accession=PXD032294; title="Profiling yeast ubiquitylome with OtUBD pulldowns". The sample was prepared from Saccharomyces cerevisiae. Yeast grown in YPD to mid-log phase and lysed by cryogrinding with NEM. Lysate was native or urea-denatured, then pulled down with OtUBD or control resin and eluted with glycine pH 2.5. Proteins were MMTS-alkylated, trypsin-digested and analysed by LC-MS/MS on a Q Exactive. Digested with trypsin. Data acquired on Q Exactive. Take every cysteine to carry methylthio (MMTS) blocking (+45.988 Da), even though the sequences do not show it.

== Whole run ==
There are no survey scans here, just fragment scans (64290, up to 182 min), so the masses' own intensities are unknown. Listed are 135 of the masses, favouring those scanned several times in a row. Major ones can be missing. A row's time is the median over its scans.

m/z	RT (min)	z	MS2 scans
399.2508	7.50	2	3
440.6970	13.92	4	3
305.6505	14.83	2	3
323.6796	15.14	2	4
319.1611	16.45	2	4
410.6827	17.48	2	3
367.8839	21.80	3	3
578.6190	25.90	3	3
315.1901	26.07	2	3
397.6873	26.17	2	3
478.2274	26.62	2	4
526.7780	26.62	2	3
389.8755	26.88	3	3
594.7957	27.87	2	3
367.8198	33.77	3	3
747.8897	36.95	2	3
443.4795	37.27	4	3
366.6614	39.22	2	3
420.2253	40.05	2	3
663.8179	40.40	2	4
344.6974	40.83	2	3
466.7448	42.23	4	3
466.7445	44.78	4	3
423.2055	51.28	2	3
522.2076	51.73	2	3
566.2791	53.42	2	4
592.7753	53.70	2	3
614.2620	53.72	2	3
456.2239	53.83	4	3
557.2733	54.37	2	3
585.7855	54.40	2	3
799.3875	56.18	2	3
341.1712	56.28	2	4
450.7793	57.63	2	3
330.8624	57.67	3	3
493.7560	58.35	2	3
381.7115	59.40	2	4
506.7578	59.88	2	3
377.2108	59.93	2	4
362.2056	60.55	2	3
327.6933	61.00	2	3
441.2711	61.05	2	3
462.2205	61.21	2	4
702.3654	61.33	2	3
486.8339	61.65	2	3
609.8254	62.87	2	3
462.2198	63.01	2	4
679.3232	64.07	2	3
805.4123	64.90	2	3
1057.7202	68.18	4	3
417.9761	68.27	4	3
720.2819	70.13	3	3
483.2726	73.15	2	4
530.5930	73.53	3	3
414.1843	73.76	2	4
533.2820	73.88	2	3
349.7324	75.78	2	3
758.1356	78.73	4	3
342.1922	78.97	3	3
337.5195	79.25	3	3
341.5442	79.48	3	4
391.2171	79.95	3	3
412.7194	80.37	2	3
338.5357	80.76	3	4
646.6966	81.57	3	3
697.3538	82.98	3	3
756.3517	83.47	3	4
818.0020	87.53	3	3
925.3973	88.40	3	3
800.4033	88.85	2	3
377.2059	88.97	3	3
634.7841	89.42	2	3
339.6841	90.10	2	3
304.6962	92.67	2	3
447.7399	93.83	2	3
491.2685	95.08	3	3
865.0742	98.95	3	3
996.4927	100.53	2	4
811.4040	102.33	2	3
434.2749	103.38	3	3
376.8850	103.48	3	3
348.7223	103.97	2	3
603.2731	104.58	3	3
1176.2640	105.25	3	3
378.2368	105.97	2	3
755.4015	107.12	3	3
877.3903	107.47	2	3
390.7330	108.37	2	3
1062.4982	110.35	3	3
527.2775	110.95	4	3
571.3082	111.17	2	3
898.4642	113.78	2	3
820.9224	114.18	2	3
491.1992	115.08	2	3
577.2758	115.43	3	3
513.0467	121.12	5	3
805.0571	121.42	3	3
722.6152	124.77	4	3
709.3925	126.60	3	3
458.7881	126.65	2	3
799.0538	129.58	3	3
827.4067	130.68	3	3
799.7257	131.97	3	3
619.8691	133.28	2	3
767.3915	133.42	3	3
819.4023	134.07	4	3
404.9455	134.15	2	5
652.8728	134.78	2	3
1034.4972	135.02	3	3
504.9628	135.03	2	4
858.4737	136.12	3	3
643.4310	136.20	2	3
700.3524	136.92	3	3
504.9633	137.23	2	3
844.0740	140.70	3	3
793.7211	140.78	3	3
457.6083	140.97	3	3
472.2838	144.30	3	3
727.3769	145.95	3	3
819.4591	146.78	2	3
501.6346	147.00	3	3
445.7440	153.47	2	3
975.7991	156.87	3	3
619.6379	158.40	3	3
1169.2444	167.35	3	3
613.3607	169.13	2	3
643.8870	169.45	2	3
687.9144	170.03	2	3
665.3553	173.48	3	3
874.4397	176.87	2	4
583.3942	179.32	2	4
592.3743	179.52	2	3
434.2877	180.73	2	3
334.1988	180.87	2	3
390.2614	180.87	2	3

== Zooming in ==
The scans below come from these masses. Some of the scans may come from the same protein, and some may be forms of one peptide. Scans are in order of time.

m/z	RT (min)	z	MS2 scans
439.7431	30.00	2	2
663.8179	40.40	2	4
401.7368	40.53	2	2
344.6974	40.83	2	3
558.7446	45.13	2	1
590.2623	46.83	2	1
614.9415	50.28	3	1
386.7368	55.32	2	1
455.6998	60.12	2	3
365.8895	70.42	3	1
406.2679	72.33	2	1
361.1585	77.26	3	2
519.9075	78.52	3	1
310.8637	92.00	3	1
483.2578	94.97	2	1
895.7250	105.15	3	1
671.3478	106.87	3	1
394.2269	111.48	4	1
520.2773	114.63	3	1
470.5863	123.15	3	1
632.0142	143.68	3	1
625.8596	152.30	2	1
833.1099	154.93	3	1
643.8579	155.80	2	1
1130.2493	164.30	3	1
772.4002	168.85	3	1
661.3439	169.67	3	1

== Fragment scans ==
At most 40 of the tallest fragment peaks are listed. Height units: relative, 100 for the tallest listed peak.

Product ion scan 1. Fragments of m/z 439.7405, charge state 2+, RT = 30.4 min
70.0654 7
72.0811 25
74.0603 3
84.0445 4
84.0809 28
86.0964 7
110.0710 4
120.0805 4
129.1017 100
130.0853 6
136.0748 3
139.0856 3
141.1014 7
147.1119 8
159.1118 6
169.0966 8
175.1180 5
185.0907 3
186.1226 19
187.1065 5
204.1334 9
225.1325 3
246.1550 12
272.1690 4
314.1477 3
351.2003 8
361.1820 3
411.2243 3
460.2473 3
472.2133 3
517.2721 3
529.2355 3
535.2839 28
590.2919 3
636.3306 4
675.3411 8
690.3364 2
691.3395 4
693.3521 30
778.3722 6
Interpretation: GKGTPSFGK - 0.99
Assigned peaks:
129.1017 → y1-18
693.3521 → y7
535.2839 → y5
84.0809 → imm. K-17
186.1226 → b2
204.1334 → y2
147.1119 → y1
675.3411 → b7
169.0966 → b2-17
351.2003 → y3
70.0654 → imm. P
130.0853 → y1-17
187.1065 → y2-17
120.0805 → imm. F
636.3306 → y6
74.0603 → imm. T
517.2721 → y5-18
225.1325 → b3-18
411.2243 → y8^2

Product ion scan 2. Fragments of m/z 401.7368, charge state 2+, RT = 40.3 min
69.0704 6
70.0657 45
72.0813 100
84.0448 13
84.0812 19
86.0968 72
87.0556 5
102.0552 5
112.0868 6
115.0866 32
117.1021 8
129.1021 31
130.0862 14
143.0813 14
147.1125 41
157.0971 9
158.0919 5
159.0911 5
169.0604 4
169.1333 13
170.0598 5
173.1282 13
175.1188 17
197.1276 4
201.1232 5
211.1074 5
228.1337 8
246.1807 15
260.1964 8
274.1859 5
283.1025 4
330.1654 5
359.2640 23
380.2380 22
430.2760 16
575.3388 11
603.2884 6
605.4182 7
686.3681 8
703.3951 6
Interpretation: VQESLVK - 0.95
Assigned peaks:
72.0813 → imm. V
86.0968 → imm. L/I
147.1125 → y1
129.1021 → y1-18
359.2640 → y3
84.0812 → imm. K-17
246.1807 → y2
130.0862 → y1-17
84.0448 → imm. E-18
173.1282 → internal SL-28
575.3388 → y5
686.3681 → y6-17
228.1337 → b2
703.3951 → y6
330.1654 → internal ESL
211.1074 → b2-17
201.1232 → internal SL
102.0552 → imm. E

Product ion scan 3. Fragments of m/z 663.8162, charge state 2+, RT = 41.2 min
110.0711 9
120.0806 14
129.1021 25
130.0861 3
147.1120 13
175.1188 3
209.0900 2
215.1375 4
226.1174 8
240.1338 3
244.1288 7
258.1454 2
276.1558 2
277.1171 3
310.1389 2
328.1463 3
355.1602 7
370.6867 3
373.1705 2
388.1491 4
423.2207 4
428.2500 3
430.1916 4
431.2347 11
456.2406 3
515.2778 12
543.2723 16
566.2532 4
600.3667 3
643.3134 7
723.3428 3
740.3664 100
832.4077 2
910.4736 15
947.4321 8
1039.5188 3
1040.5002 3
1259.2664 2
Interpretation: no reliable match

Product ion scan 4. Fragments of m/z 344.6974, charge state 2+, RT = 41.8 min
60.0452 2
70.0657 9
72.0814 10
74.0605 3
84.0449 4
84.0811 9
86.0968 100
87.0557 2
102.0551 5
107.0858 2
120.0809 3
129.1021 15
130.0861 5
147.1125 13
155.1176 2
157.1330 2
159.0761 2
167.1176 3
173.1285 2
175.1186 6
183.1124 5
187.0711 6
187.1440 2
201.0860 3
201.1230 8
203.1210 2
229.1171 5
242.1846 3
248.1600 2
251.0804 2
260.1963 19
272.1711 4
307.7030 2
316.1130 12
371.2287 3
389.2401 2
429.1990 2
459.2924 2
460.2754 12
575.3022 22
Interpretation: none found

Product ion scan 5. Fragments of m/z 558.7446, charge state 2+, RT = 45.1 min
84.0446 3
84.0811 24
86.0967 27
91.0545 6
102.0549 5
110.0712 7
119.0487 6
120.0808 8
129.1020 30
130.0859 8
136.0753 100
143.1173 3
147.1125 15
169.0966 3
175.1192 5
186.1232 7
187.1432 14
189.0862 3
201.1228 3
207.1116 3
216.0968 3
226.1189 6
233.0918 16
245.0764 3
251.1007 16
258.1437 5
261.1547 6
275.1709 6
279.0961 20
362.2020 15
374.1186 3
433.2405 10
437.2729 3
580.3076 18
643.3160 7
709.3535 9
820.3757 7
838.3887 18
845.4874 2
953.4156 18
Interpretation: YDEEFASQK - 0.99
Assigned peaks:
136.0753 → imm. Y
129.1020 → y1-18
84.0811 → imm. K-17
279.0961 → b2
953.4156 → y8
838.3887 → y7
580.3076 → y5
251.1007 → a2
362.2020 → y3
147.1125 → y1
433.2405 → y4
709.3535 → y6
130.0859 → y1-17
120.0808 → imm. F
820.3757 → y7-18
275.1709 → y2
258.1437 → y2-17
102.0549 → imm. E
245.0764 → internal DE
374.1186 → internal DEE
84.0446 → imm. E-18
216.0968 → internal SQ

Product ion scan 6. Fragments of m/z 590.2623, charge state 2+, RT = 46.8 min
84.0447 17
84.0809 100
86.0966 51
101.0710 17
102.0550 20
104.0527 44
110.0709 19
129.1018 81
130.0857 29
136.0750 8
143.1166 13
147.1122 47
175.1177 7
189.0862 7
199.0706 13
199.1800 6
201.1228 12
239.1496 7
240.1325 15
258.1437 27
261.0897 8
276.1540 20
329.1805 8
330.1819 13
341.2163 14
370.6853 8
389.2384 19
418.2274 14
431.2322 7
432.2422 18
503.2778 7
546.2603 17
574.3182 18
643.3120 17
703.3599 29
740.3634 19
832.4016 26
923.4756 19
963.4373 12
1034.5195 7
Interpretation: ESMEEANLEK - 0.99
Assigned peaks:
84.0809 → imm. K-17
129.1018 → y1-18
86.0966 → imm. L/I
147.1122 → y1
104.0527 → imm. M
703.3599 → y6
130.0857 → y1-17
258.1437 → y2-18
832.4016 → y7
102.0550 → a1
276.1540 → y2
389.2384 → y3
574.3182 → y5
84.0447 → imm. E-18
199.0706 → b2-18
963.4373 → y8
261.0897 → internal ME
503.2778 → y4
189.0862 → a2

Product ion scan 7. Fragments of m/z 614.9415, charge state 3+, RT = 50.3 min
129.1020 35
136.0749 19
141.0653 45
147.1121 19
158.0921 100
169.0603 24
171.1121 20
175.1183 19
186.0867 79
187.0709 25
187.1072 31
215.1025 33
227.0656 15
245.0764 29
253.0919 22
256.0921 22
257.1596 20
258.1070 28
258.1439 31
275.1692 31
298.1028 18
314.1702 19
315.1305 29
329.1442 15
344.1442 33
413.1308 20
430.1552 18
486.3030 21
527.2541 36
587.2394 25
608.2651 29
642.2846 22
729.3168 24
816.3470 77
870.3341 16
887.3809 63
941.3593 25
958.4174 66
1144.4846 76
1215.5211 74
Interpretation: NAEDVVAGEAASSDHDQK - 0.99
Assigned peaks:
158.0921 → a2
186.0867 → b2
816.3470 → y7
1144.4846 → y11
1215.5211 → y12
958.4174 → y9
887.3809 → y8
527.2541 → y4
129.1020 → y1-18
215.1025 → internal DV
344.1442 → internal EDV
275.1692 → y2
258.1439 → y2-17
187.1072 → internal DV-28
245.0764 → internal ED
315.1305 → b3
608.2651 → y12^2
258.1070 → internal AGE
187.0709 → internal GE
729.3168 → y6
169.0603 → b2-17
642.2846 → y5
253.0919 → internal DH
257.1596 → y2-18
171.1121 → internal VA
413.1308 → b4-17
147.1121 → y1
314.1702 → internal DVV
298.1028 → b3-17
430.1552 → b4
227.0656 → internal ED-18
329.1442 → internal AGEA

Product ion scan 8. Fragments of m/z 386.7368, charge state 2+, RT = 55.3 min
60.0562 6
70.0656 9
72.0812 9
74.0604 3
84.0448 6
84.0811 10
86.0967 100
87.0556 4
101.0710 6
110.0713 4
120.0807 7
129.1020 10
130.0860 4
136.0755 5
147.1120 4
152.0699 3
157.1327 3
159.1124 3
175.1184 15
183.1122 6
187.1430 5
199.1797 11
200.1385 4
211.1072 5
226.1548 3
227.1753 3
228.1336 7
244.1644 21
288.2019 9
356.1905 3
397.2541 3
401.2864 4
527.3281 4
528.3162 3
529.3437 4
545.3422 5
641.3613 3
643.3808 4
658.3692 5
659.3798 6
Interpretation: INQKAAK - 0.95
Assigned peaks:
86.0967 → imm. L/I
129.1020 → y1-18
84.0811 → imm. K-17
228.1336 → b2
659.3798 → y6
101.0710 → imm. Q
84.0448 → imm. Q-17
211.1072 → b2-17
545.3422 → y5
147.1120 → y1
87.0556 → imm. N
130.0860 → y1-17
200.1385 → a2
356.1905 → b3
528.3162 → y5-17

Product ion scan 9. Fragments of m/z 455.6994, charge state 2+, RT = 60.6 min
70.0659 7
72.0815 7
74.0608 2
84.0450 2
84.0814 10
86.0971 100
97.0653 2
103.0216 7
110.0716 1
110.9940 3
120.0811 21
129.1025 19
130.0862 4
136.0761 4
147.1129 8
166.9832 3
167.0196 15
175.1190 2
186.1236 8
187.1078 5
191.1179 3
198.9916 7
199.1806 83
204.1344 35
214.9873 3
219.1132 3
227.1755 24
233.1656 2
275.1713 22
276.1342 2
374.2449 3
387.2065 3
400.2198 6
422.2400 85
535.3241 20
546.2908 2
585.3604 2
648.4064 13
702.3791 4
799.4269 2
Interpretation: no reliable match

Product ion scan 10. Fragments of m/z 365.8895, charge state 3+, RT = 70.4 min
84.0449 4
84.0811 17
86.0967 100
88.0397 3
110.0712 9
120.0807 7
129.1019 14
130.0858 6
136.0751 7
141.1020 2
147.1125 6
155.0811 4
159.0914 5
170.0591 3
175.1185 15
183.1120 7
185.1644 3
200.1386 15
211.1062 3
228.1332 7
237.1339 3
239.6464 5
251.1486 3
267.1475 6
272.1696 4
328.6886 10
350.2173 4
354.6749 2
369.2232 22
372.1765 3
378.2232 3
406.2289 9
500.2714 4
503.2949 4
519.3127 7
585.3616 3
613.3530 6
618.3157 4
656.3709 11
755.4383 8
Interpretation: LNIVHITGTK - 0.99
Assigned peaks:
86.0967 → imm. L/I
84.0811 → imm. K-17
200.1386 → a2
129.1019 → y1-18
656.3709 → y6
328.6886 → y6^2
110.0712 → imm. H
406.2289 → y4
755.4383 → y7
228.1332 → b2
519.3127 → y5
147.1125 → y1
130.0858 → y1-17
350.2173 → internal IVH
211.1062 → b2-17
251.1486 → internal HI
378.2232 → y7^2
237.1339 → internal VH

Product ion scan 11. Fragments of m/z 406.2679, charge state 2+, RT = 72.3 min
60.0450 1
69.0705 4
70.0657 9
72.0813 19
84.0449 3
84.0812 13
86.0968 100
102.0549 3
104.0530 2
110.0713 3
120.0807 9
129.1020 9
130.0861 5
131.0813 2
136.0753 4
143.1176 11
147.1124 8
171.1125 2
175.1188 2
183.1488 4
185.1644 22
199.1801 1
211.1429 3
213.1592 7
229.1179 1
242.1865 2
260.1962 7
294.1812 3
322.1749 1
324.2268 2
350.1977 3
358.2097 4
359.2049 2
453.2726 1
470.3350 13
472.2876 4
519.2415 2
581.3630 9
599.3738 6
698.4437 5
Interpretation: IVEPILK - 0.50 or LVEPLLK - 0.50
I/L variants: identical fragment masses.
Assigned peaks for the first candidate:
86.0968 → imm. L/I
185.1644 → a2
72.0813 → imm. V
470.3350 → y4
84.0812 → imm. K-17
581.3630 → y5-18
129.1020 → y1-18
70.0657 → imm. P
147.1124 → y1
213.1592 → b2
260.1962 → y2
599.3738 → y5
698.4437 → y6
130.0861 → y1-17
183.1488 → internal PI-28
211.1429 → internal PI
84.0449 → imm. E-18
102.0549 → imm. E
324.2268 → internal PIL
242.1865 → y2-18
453.2726 → internal EPIL
229.1179 → internal VE

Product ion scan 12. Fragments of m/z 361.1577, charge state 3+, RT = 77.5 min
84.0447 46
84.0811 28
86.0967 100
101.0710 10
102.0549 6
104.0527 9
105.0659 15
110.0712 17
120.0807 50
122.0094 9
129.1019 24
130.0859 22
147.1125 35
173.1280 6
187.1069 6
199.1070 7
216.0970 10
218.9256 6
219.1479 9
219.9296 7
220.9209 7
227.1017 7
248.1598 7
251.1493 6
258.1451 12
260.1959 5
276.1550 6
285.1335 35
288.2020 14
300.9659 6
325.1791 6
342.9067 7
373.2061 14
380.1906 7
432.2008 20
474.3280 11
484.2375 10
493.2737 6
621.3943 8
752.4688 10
Interpretation: FHFCQPEK - 0.99
Assigned peaks:
120.0807 → imm. F
84.0447 → imm. E-18
285.1335 → b2
147.1125 → y1
84.0811 → imm. K-17
129.1019 → y1-18
130.0859 → y1-17
432.2008 → b3
110.0712 → imm. H
373.2061 → y3
258.1451 → y2-18
484.2375 → y4-17
101.0710 → imm. Q
187.1069 → y3^2
102.0549 → imm. E
276.1550 → y2

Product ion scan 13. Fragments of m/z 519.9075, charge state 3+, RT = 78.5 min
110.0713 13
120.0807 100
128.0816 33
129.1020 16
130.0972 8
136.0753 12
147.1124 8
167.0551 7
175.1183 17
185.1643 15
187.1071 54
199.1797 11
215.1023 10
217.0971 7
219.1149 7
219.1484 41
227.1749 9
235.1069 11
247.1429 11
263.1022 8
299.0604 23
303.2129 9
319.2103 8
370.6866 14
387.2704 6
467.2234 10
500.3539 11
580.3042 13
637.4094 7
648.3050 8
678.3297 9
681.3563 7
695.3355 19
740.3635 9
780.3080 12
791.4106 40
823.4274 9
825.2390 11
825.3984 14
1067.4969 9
Interpretation: FDVEDEKDIYER - 0.99
Assigned peaks:
120.0807 → imm. F
695.3355 → y5
175.1183 → y1
580.3042 → y4
136.0753 → imm. Y
235.1069 → a2
467.2234 → y3
1067.4969 → y8
823.4274 → y6
263.1022 → b2
648.3050 → y10^2

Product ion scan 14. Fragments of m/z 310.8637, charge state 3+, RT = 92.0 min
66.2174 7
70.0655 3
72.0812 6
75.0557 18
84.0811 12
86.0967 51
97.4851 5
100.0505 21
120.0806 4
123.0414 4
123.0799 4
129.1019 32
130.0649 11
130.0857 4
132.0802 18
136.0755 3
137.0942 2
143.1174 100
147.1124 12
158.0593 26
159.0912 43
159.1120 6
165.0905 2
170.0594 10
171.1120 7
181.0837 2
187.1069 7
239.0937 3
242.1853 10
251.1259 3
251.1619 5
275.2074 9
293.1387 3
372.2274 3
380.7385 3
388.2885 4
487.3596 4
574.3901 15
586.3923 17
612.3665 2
Interpretation: GIWSVLKK - 0.99
Assigned peaks:
143.1174 → a2
86.0967 → imm. L/I
159.0912 → imm. W
129.1019 → y1-18
574.3901 → y5
147.1124 → y1
84.0811 → imm. K-17
242.1853 → internal LK
275.2074 → y2
187.1069 → internal SV
171.1120 → b2
72.0812 → imm. V
159.1120 → internal SV-28
388.2885 → y3
487.3596 → y4
130.0857 → y1-17
372.2274 → y6-17^2
380.7385 → y6^2

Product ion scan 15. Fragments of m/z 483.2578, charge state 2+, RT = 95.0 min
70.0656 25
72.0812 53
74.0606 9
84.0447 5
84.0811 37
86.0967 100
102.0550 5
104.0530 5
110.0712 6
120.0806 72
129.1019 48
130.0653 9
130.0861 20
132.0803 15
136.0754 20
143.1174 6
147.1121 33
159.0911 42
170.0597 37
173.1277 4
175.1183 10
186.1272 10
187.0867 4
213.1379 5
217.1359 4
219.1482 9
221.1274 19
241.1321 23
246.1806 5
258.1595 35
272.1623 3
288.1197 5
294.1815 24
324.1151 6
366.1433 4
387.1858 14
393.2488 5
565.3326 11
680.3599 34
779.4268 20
Interpretation: WVDTAVFK - 0.99
Assigned peaks:
120.0806 → imm. F
72.0812 → imm. V
129.1019 → y1-18
159.0911 → imm. W
84.0811 → imm. K-17
258.1595 → a2
680.3599 → y6
147.1121 → y1
294.1815 → y2
779.4268 → y7
130.0861 → y1-17
387.1858 → internal VDTA
565.3326 → y5
74.0606 → imm. T
393.2488 → y3
288.1197 → internal DTA
272.1623 → internal TAV

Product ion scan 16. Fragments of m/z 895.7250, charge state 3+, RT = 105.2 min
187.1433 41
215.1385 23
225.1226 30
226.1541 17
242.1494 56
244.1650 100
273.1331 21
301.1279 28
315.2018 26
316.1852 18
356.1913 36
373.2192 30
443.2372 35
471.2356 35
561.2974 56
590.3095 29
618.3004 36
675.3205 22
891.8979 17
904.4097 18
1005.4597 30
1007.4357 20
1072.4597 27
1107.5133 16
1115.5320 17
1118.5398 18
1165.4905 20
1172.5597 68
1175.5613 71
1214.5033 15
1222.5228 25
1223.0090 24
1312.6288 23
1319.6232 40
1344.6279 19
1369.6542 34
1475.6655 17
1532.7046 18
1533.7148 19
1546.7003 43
Interpretation: IQNWMDDSYYGHGLTNNDSTPTR - 0.99
Assigned peaks:
1175.5613 → y11
242.1494 → b2
561.2974 → y5
187.1433 → internal LT-28
356.1913 → b3
1369.6542 → y13
373.2192 → y3
225.1226 → b2-17
1005.4597 → y9
301.1279 → internal NW
1072.4597 → y19^2
1222.5228 → y21^2
1312.6288 → y12
215.1385 → internal LT
273.1331 → internal NW-28
1165.4905 → y20^2
1533.7148 → y14+i
1118.5398 → y10
904.4097 → y8
1532.7046 → y14
891.8979 → y16^2

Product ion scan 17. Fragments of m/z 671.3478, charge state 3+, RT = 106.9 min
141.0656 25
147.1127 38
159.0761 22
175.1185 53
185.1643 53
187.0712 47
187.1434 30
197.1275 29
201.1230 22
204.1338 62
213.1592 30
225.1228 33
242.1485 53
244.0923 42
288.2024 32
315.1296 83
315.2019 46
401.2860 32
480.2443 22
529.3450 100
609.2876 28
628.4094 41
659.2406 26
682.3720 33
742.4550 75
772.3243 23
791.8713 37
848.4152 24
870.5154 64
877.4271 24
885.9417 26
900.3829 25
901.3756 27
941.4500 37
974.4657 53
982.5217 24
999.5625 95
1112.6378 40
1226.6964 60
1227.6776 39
Interpretation: IQDYEHNIEQNVQILR - 0.99
Assigned peaks:
529.3450 → y4
999.5625 → y8
742.4550 → y6
870.5154 → y7
1226.6964 → y10
242.1485 → b2
175.1185 → y1
244.0923 → internal QD
628.4094 → y5
1112.6378 → y9
941.4500 → y15-17^2
225.1228 → b2-17
682.3720 → y11^2
401.2860 → y3
288.2024 → y2
885.9417 → y14^2
900.3829 → b7
877.4271 → y14-17^2
982.5217 → y8-17

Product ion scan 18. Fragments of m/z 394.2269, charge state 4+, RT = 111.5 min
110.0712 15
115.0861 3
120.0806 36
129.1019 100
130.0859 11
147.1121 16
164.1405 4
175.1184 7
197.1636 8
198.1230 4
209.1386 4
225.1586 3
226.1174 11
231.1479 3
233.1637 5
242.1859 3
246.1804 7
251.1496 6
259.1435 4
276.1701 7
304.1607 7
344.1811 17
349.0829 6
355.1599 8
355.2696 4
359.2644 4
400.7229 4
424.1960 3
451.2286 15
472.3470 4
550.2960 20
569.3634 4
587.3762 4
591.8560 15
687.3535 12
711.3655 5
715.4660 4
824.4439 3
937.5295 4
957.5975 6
Interpretation: KIIGNTFIHVFER - 0.99
Assigned peaks:
120.0806 → imm. F
550.2960 → y4
344.1811 → y5^2
451.2286 → y3
110.0712 → imm. H
687.3535 → y5
226.1174 → y3^2
175.1184 → y1
304.1607 → y2
400.7229 → y6^2
355.2696 → b3
225.1586 → b2-17
242.1859 → b2

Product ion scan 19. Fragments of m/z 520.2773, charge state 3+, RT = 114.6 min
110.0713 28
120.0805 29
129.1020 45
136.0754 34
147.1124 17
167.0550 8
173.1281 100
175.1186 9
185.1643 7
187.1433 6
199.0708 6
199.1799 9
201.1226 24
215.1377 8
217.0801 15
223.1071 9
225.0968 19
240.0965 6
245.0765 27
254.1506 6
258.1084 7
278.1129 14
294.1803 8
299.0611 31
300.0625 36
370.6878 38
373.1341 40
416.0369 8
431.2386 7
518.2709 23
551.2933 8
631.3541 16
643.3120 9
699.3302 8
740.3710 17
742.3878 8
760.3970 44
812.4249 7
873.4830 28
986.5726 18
Interpretation: TVDEQLIEISHFK - 0.99
Assigned peaks:
173.1281 → a2
129.1020 → y1-18
760.3970 → y6
373.1341 → internal DEQ
120.0805 → imm. F
873.4830 → y7
110.0713 → imm. H
245.0765 → internal DE
201.1226 → b2
518.2709 → y4
225.0968 → internal SH
986.5726 → y8
147.1124 → y1
631.3541 → y5
217.0801 → internal DE-28
294.1803 → y2
742.3878 → y6-18
258.1084 → internal EQ
431.2386 → y3
240.0965 → internal EQ-18

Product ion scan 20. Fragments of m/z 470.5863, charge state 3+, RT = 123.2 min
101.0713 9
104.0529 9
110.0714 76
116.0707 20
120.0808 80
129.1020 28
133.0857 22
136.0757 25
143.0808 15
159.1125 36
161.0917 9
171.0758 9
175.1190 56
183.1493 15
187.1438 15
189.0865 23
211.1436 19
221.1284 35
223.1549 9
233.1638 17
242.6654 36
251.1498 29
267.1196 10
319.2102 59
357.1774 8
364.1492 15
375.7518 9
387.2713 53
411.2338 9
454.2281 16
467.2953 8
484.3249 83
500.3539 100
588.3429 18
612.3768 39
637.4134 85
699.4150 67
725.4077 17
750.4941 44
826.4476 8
Interpretation: TFTDFVSGAPIVR - 0.90
Assigned peaks:
484.3249 → y4
120.0808 → imm. F
699.4150 → y7
175.1190 → y1
387.2713 → y3
612.3768 → y6
242.6654 → y4^2
221.1284 → a2
364.1492 → internal FTD
467.2953 → y4-17

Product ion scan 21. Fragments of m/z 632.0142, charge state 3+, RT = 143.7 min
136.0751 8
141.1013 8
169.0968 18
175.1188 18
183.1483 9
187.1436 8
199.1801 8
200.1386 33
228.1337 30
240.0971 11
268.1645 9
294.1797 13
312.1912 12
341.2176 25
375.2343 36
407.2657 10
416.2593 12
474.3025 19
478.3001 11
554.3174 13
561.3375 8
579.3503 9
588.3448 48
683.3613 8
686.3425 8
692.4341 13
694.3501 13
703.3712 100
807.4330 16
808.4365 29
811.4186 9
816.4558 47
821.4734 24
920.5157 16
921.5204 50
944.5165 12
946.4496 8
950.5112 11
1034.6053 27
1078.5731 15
Interpretation: APVPLTLEEQIDNVSLR - 0.99
Assigned peaks:
703.3712 → y6
588.3448 → y5
816.4558 → y7
375.2343 → y3
821.4734 → b8
474.3025 → y4
175.1188 → y1
169.0968 → b2
1078.5731 → b10
692.4341 → b7
554.3174 → internal PLTLE
294.1797 → internal PVP
312.1912 → internal PLT
944.5165 → y8
478.3001 → b5
950.5112 → b9
407.2657 → internal PVPL
268.1645 → b3
579.3503 → b6
141.1013 → a2
686.3425 → y6-17
561.3375 → b6-18
683.3613 → internal PLTLEE
Probably co-isolated: NLIILYDAIGR [z=2] - b2 228.1337, b3 341.2176, y4 416.2593, y6 694.3501, y7 807.4330, y8 920.5157

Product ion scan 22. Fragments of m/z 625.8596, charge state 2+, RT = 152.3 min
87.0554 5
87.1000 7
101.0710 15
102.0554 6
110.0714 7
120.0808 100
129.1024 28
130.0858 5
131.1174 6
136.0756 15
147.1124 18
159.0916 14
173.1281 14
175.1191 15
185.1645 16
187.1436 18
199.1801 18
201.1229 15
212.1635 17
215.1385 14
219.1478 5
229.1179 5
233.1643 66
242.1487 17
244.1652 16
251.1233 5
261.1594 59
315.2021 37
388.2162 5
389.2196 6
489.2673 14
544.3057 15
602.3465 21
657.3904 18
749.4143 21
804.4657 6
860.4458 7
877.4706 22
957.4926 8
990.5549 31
Interpretation: LFLQFLTGSPK - 0.99
Assigned peaks:
120.0808 → imm. F
233.1643 → a2
261.1594 → b2
990.5549 → y9
129.1024 → y1-18
877.4706 → y8
602.3465 → y6
749.4143 → y7
147.1124 → y1
187.1436 → internal LT-28
242.1487 → internal LQ
244.1652 → y2
101.0710 → imm. Q
489.2673 → y5
215.1385 → internal LT
860.4458 → y8-17
130.0858 → y1-17
388.2162 → y4

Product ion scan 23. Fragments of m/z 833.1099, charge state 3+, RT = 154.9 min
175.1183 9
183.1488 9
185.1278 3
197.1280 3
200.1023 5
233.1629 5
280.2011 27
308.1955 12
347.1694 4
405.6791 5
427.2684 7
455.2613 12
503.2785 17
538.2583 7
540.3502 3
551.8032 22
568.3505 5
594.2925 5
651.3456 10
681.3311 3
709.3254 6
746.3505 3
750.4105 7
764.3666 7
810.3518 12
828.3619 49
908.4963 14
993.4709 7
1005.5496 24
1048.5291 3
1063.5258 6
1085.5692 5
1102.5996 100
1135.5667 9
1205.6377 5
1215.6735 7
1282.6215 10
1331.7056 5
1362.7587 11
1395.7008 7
Interpretation: HLTNQSM[Oxidation]PPIFLPPPNYLFVR - 0.90
Assigned peaks:
1102.5996 → y9
828.3619 → b7
1005.5496 → y8
551.8032 → y9^2
503.2785 → y8^2
908.4963 → y7
810.3518 → b7-18
455.2613 → internal PPIF
308.1955 → internal PPI
1362.7587 → y11
1282.6215 → b11
175.1183 → y1
1135.5667 → b10
1215.6735 → y10
1395.7008 → b12
764.3666 → b7-64
568.3505 → internal PPIFL
405.6791 → b7-18^2
1085.5692 → y9-17
1331.7056 → b12-64
594.2925 → b5
681.3311 → b6

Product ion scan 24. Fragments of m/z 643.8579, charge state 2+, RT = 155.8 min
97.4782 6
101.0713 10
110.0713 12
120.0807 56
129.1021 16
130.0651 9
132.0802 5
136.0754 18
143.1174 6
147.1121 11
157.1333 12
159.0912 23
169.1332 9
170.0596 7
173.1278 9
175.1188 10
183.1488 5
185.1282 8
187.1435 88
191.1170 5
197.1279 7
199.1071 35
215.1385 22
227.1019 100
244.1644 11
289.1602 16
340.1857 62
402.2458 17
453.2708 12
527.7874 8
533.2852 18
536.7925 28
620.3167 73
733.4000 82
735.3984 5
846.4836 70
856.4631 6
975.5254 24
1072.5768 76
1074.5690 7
Interpretation: TLPEILSMIGGR - 0.99
Assigned peaks:
227.1019 → internal PE
187.1435 → a2
733.4000 → y7
1072.5768 → y10
620.3167 → y6
846.4836 → y8
340.1857 → internal LPE
199.1071 → internal PE-28
536.7925 → y10^2
975.5254 → y9
215.1385 → b2
533.2852 → y5
402.2458 → y4
289.1602 → y3
453.2708 → internal LPEI
175.1188 → y1
527.7874 → y10-18^2
197.1279 → b2-18

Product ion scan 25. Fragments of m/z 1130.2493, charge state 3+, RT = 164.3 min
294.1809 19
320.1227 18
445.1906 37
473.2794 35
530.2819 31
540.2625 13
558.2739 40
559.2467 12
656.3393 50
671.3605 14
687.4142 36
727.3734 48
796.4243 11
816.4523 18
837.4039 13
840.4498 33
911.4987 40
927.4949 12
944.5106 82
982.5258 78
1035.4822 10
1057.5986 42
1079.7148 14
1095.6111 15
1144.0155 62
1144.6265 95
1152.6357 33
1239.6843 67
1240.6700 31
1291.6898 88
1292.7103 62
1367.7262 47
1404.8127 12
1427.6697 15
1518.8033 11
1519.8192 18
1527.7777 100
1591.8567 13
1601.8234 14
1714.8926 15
Interpretation: LSEDIIPKPNDGEVESFNLFSLQETINALR - 0.90
Assigned peaks:
1144.6265 → y10
1291.6898 → y11
944.5106 → y8
1057.5986 → y9
558.2739 → b5
445.1906 → b4
687.4142 → y6
473.2794 → y4
530.2819 → a5
816.4523 → y7
1519.8192 → y13+i
671.3605 → b6
540.2625 → b5-18
927.4949 → y8-17
1518.8033 → y13

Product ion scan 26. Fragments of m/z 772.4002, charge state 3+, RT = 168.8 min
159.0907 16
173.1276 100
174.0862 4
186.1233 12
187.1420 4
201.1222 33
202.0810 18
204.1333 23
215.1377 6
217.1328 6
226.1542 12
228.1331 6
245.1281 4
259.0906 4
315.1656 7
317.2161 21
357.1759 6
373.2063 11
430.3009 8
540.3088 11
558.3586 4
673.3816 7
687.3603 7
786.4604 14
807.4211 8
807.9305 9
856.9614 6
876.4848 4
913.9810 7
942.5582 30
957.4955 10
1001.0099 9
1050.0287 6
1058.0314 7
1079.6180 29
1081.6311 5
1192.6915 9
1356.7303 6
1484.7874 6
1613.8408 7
Interpretation: SLNSSNVEEYIHGVIDQILGK - 0.99
Assigned peaks:
173.1276 → a2
201.1222 → b2
942.5582 → y9
1079.6180 → y10
204.1333 → y2
317.2161 → y3
202.0810 → internal NS
786.4604 → y7
186.1233 → y2-18
540.3088 → y10^2
957.4955 → y17^2
1001.0099 → y18^2
1192.6915 → y11
807.4211 → y14^2
430.3009 → y4
315.1656 → b3
673.3816 → y6
1058.0314 → y19^2
1613.8408 → y14
913.9810 → y16^2
1484.7874 → y13
357.1759 → internal IDQ
856.9614 → y15^2
228.1331 → internal LN
558.3586 → y5
174.0862 → internal NS-28
259.0906 → internal EE

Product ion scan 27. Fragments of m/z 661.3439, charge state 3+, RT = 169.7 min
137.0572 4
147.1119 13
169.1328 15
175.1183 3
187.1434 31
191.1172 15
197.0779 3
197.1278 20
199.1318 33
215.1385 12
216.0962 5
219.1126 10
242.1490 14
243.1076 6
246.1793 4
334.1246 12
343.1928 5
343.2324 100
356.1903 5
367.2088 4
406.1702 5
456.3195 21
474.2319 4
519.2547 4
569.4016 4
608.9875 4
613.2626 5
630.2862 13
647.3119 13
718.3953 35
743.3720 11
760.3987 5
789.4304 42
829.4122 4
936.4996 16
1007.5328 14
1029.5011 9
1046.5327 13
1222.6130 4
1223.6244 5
Interpretation: AGLYNQISQAFACLLPVK - 0.99
Assigned peaks:
343.2324 → y3
789.4304 → y7
718.3953 → y6
456.3195 → y4
197.1278 → internal PV
936.4996 → y8
191.1172 → internal AF-28
169.1328 → internal PV-28
1007.5328 → y9
242.1490 → b3
630.2862 → b6-17
1046.5327 → b10
147.1119 → y1
647.3119 → b6
334.1246 → internal ACL
743.3720 → b7-17
219.1126 → internal AF
1029.5011 → b10-17
243.1076 → internal NQ
216.0962 → internal SQ
1223.6244 → y11+i
356.1903 → internal NQI
760.3987 → b7
406.1702 → internal YNQ
246.1793 → y2
569.4016 → y5
829.4122 → b8-18
519.2547 → b5
1222.6130 → y11

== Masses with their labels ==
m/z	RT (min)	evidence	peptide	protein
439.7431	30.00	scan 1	GKGTPSFGK	RPL37A (or a close relative)
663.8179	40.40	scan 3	unknown	-
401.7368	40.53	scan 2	VQESLVK	MET7
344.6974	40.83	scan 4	unknown	-
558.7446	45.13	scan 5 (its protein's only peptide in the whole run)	YDEEFASQK	PRC1 (rests on one peptide)
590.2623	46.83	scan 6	ESMEEANLEK	YJR142W
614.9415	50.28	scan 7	NAEDVVAGEAASSDHDQK	YRF1-5 (or a close relative)
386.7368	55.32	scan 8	INQKAAK	OXP1
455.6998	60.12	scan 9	unknown	-
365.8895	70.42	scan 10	LNIVHITGTK	MET7
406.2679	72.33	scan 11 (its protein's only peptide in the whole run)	IVEPILK (I or L uncertain)	SSE2 (or a close relative) (rests on one peptide)
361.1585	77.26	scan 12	FHFCQPEK	EMP70
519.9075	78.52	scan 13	FDVEDEKDIYER	SNL1
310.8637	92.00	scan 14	GIWSVLKK	UFD4
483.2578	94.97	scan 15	WVDTAVFK	OXP1
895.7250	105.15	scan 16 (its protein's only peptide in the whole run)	IQNWMDDSYYGHGLTNNDSTPTR	MSB2 (rests on one peptide)
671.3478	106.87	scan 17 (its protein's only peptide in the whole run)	IQDYEHNIEQNVQILR	YHR078W (rests on one peptide)
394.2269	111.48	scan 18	KIIGNTFIHVFER	GUA1
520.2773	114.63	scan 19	TVDEQLIEISHFK	OXP1
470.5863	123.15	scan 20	TFTDFVSGAPIVR	YRF1-5 (or a close relative)
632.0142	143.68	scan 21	APVPLTLEEQIDNVSLR	SNL1
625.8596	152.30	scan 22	LFLQFLTGSPK	UFD4
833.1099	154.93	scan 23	HLTNQSM[Oxidation]PPIFLPPPNYLFVR	POP2
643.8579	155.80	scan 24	TLPEILSMIGGR	UFD4
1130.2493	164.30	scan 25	LSEDIIPKPNDGEVESFNLFSLQETINALR	YJR142W
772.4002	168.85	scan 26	SLNSSNVEEYIHGVIDQILGK	UFD4
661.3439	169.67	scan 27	AGLYNQISQAFACLLPVK	GUA1

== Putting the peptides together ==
- Scans 2 and 10: 2 peptides of Folylpolyglutamate synthase (MET7, Q08645). These scans cover residues 120-129 and 485-491 of its 548 residues.
- Scans 6 and 25: 2 peptides of Uncharacterized protein YJR142W (YJR142W, P47173). These scans cover residues 211-220 and 266-295 of its 342 residues.
- Scans 7 and 20: 2 peptides of Y' element ATP-dependent helicase protein 1 copy 5 (YRF1-5, P0CX21). These scans cover residues 172-184 and 737-754 of its 1796 residues. Each could also come from a close relative.
- Scans 8, 15 and 19: 3 peptides of 5-oxoprolinase (OXP1, P28273). These scans cover residues 648-660, 680-687 and 729-735 of its 1286 residues.
- Scans 13 and 21: 2 peptides of HSP70 co-chaperone SNL1 (SNL1, P40548). These scans cover residues 64-80 and 96-107 of its 159 residues.
- Scans 14, 22, 24 and 26: 4 peptides of Ubiquitin fusion degradation protein 4 (UFD4, P33202). These scans cover residues 147-158, 739-746, 1304-1324 and 1404-1414 of its 1483 residues.
- Scans 18 and 27: 2 peptides of GMP synthase [glutamine-hydrolyzing] (GUA1, P38625). These scans cover residues 305-317 and 438-455 of its 525 residues.